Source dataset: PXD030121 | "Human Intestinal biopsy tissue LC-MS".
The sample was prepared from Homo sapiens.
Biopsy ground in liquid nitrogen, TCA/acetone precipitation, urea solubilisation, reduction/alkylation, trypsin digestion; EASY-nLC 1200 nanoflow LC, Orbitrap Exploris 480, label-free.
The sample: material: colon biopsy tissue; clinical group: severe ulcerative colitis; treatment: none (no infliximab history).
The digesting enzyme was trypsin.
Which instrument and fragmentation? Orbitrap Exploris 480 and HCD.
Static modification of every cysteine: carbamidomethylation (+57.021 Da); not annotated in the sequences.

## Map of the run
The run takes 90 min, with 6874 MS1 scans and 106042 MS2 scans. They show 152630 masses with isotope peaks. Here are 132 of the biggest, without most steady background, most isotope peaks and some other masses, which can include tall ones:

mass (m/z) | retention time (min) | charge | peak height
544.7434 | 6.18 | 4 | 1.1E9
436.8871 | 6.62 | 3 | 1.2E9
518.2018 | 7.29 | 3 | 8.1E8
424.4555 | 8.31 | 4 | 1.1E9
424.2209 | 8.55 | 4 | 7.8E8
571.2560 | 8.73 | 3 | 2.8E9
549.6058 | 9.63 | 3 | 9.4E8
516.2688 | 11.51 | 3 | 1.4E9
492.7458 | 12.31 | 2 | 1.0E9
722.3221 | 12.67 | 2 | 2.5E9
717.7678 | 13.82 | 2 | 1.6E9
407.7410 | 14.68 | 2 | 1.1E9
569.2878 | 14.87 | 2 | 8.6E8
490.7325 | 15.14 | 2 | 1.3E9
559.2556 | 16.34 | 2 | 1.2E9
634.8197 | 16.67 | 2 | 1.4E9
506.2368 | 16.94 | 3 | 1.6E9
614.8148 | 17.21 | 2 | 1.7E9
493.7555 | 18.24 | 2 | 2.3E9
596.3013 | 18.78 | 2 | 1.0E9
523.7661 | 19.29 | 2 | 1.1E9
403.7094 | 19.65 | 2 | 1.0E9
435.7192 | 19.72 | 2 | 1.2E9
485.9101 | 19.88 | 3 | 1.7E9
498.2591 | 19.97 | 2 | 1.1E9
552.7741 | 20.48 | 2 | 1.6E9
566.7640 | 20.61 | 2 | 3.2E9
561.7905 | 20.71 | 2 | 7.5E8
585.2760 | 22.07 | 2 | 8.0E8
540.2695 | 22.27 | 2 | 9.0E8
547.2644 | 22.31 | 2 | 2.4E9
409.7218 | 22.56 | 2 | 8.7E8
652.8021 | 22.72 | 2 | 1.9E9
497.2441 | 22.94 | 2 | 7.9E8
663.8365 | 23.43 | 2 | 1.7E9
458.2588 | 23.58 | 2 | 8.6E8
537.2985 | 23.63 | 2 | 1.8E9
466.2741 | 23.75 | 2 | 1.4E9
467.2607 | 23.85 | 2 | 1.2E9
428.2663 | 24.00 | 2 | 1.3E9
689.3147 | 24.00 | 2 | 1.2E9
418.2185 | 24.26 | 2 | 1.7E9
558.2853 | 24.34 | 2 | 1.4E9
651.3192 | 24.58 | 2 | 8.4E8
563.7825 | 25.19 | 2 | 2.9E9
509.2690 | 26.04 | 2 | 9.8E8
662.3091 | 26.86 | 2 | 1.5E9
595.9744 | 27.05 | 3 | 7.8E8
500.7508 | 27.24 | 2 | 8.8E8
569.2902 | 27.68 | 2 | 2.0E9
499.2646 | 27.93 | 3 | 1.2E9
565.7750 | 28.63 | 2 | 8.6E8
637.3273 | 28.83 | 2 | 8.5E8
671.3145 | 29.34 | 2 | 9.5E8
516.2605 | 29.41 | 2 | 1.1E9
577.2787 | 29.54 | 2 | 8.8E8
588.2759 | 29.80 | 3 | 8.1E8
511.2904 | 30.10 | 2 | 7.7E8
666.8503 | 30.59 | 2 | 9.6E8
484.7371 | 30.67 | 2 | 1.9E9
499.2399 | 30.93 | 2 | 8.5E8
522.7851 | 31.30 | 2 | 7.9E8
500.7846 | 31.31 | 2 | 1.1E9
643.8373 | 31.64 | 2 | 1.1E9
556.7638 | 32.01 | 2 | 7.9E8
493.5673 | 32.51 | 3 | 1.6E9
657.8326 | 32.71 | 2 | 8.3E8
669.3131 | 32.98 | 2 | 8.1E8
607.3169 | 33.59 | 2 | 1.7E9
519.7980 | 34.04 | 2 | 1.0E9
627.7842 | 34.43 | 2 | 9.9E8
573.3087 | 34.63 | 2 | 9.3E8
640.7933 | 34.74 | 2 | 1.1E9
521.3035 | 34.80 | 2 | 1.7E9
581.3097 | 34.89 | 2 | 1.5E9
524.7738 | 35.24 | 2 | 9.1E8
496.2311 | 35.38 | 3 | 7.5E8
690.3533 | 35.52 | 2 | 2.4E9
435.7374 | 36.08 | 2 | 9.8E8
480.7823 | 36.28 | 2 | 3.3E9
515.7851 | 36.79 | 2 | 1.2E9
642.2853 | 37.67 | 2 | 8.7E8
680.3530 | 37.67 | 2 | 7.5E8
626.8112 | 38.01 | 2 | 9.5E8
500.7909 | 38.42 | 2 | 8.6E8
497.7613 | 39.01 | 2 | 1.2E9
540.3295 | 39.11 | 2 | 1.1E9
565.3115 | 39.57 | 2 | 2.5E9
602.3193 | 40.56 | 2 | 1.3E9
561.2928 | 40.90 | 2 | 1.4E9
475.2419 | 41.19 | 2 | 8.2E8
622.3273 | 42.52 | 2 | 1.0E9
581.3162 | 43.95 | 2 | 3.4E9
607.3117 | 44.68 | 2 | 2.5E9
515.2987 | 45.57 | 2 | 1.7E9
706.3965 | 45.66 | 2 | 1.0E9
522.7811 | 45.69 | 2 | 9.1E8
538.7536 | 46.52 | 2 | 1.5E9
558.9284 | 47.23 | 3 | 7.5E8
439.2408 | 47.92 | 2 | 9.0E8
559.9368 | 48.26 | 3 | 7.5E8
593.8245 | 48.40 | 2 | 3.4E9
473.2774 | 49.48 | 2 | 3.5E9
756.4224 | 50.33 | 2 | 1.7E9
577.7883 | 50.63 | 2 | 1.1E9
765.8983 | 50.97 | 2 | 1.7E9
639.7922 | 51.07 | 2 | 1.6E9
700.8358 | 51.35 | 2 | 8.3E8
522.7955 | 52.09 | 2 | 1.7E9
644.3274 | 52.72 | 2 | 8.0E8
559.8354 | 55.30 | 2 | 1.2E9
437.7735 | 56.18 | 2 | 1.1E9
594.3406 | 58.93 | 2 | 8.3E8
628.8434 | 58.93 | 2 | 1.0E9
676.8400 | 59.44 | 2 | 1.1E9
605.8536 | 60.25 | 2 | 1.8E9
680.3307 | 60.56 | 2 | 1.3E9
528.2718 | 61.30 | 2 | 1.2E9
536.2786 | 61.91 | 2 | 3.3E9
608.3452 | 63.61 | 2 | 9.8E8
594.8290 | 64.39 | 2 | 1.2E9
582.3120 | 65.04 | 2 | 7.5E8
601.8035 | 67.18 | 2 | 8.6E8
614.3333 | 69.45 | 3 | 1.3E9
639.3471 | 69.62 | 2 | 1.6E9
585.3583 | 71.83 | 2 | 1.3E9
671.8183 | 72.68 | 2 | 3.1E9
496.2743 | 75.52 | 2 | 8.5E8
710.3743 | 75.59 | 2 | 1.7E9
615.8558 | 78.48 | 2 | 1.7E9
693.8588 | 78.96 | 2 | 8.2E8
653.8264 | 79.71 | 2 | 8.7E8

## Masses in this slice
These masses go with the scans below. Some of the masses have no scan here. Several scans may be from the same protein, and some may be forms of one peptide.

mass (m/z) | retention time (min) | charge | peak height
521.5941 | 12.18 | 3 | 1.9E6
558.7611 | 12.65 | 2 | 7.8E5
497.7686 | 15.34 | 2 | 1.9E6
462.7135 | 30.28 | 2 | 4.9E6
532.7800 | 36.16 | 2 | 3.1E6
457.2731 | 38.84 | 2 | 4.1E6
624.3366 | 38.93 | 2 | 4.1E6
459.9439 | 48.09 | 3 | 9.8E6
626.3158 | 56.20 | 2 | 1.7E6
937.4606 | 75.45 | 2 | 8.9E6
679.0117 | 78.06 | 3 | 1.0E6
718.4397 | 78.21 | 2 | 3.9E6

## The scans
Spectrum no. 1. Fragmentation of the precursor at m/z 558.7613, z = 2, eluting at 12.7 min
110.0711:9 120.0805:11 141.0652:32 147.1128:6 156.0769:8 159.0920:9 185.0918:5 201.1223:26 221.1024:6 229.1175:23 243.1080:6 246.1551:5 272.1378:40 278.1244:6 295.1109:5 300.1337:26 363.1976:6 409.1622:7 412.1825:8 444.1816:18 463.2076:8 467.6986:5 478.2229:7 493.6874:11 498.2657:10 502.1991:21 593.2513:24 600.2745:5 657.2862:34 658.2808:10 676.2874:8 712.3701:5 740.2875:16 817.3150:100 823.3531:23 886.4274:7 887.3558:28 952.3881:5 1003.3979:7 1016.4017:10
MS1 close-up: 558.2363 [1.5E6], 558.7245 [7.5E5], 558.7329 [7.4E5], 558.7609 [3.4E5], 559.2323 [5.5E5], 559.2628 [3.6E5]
Annotated peaks:
498.2657	y_5
110.0711	imm. H
156.0769	y_1
886.4274	y_9
243.1080	y_2
712.3701	y_7
Putative IDs: {"ETSSDVALASH": "85%", "something else": "15%"}
Source protein: DNA fragmentation factor subunit alpha (DFFA, O00273)

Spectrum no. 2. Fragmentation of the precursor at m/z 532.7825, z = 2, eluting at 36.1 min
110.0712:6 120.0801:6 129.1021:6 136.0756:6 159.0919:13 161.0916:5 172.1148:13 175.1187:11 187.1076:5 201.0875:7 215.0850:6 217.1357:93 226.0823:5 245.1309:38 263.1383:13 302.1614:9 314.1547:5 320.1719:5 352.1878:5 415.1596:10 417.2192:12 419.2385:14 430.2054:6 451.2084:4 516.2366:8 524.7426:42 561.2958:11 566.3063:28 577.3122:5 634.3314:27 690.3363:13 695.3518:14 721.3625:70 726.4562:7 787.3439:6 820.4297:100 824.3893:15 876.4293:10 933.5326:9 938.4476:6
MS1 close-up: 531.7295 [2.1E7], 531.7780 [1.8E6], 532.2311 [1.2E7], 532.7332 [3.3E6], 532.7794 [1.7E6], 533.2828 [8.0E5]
Annotated peaks:
820.4297	y_8
217.1357	a_2
721.3625	y_7
245.1309	b_2
634.3314	y_6
419.2385	y_3
175.1187	y_1
187.1076	VS internal
577.3122	y_5
Putative IDs: {"MIVSGSAIMR": "99%"}
Source protein: Ribulose-phosphate 3-epimerase (RPE, Q96AT9)

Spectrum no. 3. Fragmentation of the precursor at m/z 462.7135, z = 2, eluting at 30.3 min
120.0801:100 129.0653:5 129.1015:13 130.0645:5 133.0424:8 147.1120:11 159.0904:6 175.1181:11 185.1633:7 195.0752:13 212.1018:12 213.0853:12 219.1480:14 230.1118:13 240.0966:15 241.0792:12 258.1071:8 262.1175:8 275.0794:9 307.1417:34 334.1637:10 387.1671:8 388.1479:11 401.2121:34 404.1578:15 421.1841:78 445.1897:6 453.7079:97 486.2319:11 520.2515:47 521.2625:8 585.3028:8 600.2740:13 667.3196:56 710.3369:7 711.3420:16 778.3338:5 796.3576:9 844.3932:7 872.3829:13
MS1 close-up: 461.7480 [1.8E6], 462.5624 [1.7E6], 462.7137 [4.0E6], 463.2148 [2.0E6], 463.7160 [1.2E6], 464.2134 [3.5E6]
Annotated peaks:
120.0801	imm. F
453.7079	precursor-H2O++
421.1841	y_3
667.3196	y_5
520.2515	y_4
307.1417	y_2
404.1578	y_3-NH3
240.0966	b_2-H2O
230.1118	a_2
129.1015	y_1-H2O
600.2740	b_5-H2O
241.0792	b_2-NH3
388.1479	b_3-NH3
486.2319	b_4-H2O
147.1120	y_1
334.1637	y_5++
275.0794	NC internal
796.3576	y_6
133.0424	imm. C(cam)
387.1671	b_3-H2O
258.1071	b_2
Putative IDs: {"QEFVNCK": "99%"}
Source protein: Glutaredoxin-1 (GLRX, P35754)

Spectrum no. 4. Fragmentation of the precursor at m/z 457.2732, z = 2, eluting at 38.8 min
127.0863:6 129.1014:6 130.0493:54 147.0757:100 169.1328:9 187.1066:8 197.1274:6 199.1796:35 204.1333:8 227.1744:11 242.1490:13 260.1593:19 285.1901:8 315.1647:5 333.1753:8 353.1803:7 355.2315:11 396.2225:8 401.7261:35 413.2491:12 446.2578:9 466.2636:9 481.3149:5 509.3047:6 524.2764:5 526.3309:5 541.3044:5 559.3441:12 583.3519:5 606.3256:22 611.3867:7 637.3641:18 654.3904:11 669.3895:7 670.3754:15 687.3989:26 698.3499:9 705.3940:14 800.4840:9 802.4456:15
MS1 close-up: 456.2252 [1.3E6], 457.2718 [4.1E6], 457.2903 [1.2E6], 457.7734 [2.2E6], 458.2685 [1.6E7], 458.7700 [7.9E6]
Annotated peaks:
147.0757	y_1
130.0493	y_1-NH3
260.1593	y_2
637.3641	b_6-NH3
242.1490	y_2-H2O
413.2491	b_3
654.3904	b_6
355.2315	IGAL internal
396.2225	b_3-NH3
285.1901	b_2
129.1014	a_1
509.3047	b_4-NH3
583.3519	b_5
526.3309	b_4
Putative IDs: {"[+43.0058]-LKQIGALQ": "60%", "LK[+43.0058]QIGALQ": "30%"}
Same sequence; the site is what is uncertain.
Source protein: Glutaredoxin-1 (GLRX, P35754)

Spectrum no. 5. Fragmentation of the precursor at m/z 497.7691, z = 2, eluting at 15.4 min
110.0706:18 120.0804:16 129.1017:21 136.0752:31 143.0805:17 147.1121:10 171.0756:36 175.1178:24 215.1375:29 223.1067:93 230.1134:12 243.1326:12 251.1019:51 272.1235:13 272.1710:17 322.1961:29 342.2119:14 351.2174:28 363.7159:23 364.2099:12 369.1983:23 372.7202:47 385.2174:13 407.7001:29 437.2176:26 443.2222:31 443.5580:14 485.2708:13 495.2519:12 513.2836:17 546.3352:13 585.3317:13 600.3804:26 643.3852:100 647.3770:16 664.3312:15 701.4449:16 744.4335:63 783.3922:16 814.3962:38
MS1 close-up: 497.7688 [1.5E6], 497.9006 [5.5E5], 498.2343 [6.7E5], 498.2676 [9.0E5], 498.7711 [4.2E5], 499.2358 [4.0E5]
Annotated peaks:
643.3852	y_5
223.1067	a_2
744.4335	y_6
251.1019	b_2
372.7202	y_6++
136.0752	imm. Y
322.1961	y_5++
175.1178	y_1
363.7159	y_6-H2O++
546.3352	y_4
364.2099	y_6-NH3++
Putative IDs: {"SYTPSK[+43.0058]IR": "85%", "something else": "15%"}
Source protein: Sorting nexin-3 (SNX3, O60493)

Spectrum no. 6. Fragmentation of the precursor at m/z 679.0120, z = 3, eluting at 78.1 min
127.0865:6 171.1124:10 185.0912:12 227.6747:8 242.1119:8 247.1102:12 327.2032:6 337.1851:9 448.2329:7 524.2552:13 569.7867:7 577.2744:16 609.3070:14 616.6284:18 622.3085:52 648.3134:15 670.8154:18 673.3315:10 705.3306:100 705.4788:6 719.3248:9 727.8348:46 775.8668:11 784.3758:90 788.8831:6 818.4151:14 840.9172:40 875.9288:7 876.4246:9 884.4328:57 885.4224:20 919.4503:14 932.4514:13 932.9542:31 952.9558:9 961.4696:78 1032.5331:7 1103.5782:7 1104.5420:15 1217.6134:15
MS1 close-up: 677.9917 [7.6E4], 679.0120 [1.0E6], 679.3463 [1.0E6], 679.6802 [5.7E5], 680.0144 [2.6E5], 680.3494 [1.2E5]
Annotated peaks:
705.3306	y_6
784.3758	y_14++
961.4696	y_18++
884.4328	y_16++
622.3085	y_17+++
727.8348	y_13++
840.9172	y_15++
932.9542	y_17++
670.8154	y_12++
577.2744	y_4
1217.6134	b_12
648.3134	y_5
818.4151	y_7
919.4503	b_9
932.4514	y_8
185.0912	PS internal
775.8668	y_14-NH3++
673.3315	precursor-NH3+++
171.1124	b_2
337.1851	b_4-H2O
952.9558	y_18-NH3++
719.3248	y_13-NH3++
876.4246	y_16-NH3++ isotope
242.1119	GPS internal
448.2329	y_3
875.9288	y_16-NH3++
1103.5782	b_11
1032.5331	b_10
Putative IDs: {"IGPSILNSDLANLGAECLR plus a sodium ion in place of a proton (+21.982 Da), site not determined": "90%"}
Source protein: Ribulose-phosphate 3-epimerase (RPE, Q96AT9)

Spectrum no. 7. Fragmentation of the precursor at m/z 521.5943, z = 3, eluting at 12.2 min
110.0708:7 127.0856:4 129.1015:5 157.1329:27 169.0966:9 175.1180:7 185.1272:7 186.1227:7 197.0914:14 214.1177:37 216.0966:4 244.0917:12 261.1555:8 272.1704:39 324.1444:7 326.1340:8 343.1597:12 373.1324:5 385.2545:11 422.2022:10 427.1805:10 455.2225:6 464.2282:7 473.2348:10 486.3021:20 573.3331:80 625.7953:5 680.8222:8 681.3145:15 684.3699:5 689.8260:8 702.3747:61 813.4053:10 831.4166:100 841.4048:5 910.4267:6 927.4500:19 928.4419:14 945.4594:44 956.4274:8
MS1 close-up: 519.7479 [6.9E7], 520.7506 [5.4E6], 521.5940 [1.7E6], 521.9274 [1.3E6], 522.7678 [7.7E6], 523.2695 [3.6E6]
Annotated peaks:
157.1329	a_2
927.4500	y_8
681.3145	y_11-NH3++
473.2348	y_4
680.8222	y_11-H2O++
689.8260	y_11++
261.1555	y_2
464.2282	y_8++
110.0708	imm. H
185.1272	b_2
910.4267	y_8-NH3
455.2225	y_4-H2O
129.1015	y_1-H2O
625.7953	y_10++
Putative IDs: {"ALQWHPDKNPDNK": "90%"}
Source protein: DnaJ homolog subfamily B member 2 (DNAJB2, P25686)

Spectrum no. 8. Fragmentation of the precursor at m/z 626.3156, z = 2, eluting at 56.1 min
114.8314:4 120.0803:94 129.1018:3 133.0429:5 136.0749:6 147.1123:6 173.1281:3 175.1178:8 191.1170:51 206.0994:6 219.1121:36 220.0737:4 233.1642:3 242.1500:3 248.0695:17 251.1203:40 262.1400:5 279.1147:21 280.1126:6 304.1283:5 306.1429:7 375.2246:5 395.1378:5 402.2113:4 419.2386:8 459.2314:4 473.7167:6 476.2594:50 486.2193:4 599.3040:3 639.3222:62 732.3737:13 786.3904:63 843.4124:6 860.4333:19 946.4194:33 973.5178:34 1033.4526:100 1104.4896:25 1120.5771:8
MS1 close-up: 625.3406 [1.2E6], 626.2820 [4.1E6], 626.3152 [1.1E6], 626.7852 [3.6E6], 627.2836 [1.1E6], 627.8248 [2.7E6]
Annotated peaks:
120.0803	imm. F
251.1203	a_2
973.5178	y_8
279.1147	b_2
860.4333	y_7
732.3737	y_6
1120.5771	y_9
843.4124	y_7-NH3
147.1123	y_1
375.2246	y_3
262.1400	y_2
486.2193	LQDE internal
129.1018	y_1-H2O
Putative IDs: {"MFLQDEIIDK": "99%"}
Source protein: Sorting nexin-3 (SNX3, O60493)

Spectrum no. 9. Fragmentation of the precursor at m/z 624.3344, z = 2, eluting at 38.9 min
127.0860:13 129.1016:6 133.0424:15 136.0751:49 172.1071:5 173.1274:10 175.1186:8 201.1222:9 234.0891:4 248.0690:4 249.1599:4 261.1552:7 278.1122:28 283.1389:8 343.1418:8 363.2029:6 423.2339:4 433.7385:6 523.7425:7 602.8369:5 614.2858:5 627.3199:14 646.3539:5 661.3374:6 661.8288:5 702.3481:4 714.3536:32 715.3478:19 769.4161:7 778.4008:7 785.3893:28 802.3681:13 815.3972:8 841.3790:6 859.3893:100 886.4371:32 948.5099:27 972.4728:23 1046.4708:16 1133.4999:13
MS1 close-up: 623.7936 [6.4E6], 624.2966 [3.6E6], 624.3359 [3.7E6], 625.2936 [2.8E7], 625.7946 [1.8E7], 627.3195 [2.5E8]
Annotated peaks:
948.5099	y_8
283.1389	b_2-NH3
261.1552	y_2
778.4008	y_6
129.1016	y_1-H2O
Putative IDs: {"K[+43.0058]QGLEQFINK": "35%", "something else": "65%"}
Source protein: Sorting nexin-3 (SNX3, O60493), if the peptide is right

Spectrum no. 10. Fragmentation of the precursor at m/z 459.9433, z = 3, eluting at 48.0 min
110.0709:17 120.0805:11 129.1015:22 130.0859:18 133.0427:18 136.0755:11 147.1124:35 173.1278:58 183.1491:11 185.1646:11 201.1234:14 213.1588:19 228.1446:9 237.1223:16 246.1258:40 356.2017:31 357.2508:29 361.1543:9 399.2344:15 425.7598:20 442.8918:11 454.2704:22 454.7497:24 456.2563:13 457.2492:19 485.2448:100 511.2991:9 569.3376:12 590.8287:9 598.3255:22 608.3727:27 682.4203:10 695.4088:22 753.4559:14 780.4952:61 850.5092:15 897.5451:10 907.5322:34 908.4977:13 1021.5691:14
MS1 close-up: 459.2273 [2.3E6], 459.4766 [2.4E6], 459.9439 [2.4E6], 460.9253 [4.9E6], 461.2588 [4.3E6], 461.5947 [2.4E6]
Annotated peaks:
485.2448	b_4
780.4952	y_7
147.1124	y_1
356.2017	b_3
357.2508	y_3
454.7497	b_8++
454.2704	precursor-NH3+++
129.1015	y_1-H2O
598.3255	b_5
457.2492	a_4
130.0859	y_1-NH3
1021.5691	b_9
908.4977	b_8
511.2991	b_9++
228.1446	b_2
Putative IDs: {"RAQEILS[-18.0106]QLPIK": "85%", "something else": "15%"}
Source protein: Glutaredoxin-1 (GLRX, P35754)

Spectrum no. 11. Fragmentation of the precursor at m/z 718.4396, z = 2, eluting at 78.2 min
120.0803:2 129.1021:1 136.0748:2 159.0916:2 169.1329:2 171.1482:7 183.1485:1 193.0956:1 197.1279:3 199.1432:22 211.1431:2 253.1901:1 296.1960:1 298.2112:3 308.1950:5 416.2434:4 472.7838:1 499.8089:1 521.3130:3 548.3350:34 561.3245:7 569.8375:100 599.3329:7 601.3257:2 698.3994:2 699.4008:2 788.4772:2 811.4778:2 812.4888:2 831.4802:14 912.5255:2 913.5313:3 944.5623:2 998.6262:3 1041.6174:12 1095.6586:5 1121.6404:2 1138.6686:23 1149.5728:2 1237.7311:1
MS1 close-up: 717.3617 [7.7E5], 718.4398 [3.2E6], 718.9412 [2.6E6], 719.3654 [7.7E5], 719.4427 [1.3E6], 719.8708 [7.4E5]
Annotated peaks:
569.8375	y_10++
1138.6686	y_10
199.1432	b_2
831.4802	y_7
1041.6174	y_9
561.3245	y_10-NH3++
171.1482	a_2
308.1950	PPL internal
416.2434	y_7++
298.2112	b_3
521.3130	y_9++
197.1279	VP internal
1121.6404	y_10-NH3
169.1329	VP-CO internal
211.1431	PL internal
944.5623	y_8
120.0803	imm. F
472.7838	y_8++
183.1485	PL-CO internal
296.1960	VVP internal
1237.7311	y_11
Putative IDs: {"VVVPPLPGK[+43.0058]AFLR": "35%", "something else": "65%"}
Source protein: Sorting nexin-3 (SNX3, O60493), if the peptide is right

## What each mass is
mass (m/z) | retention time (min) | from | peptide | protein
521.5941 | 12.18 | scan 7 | ALQWHPDKNPDNK | DNAJB2
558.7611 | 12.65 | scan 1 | ETSSDVALASH | DFFA
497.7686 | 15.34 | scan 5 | SYTPSK[+43.0058]IR | SNX3
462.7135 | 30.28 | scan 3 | QEFVNCK | GLRX
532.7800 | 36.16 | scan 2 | MIVSGSAIMR | RPE
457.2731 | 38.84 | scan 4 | [+43.0058]-LKQIGALQ (site uncertain) | GLRX
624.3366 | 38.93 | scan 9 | K[+43.0058]QGLEQFINK (only a guess) | SNX3, if the peptide is right
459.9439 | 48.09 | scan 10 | RAQEILS[-18.0106]QLPIK | GLRX
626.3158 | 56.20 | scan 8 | MFLQDEIIDK | SNX3
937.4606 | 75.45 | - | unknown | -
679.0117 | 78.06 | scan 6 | IGPSILNSDLANLGAECLR and a sodium ion in place of a proton (+21.982 Da), position not fixed by the fragments | RPE
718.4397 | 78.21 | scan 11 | VVVPPLPGK[+43.0058]AFLR (only a guess) | SNX3, if the peptide is right

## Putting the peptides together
- Scans 2 and 6: 2 peptides of Ribulose-phosphate 3-epimerase (RPE, Q96AT9). These scans cover residues 7-25 and 193-202 of its 228 residues.
- Scans 3, 4 and 10: 3 peptides of Glutaredoxin-1 (GLRX, P35754). These scans cover residues 3-9, 28-39 and 99-106 of its 106 residues.
- Scans 5 and 8: 2 peptides of Sorting nexin-3 (SNX3, O60493). These scans cover residues 143-160 of its 162 residues. Scans 9 and 11 may belong here too.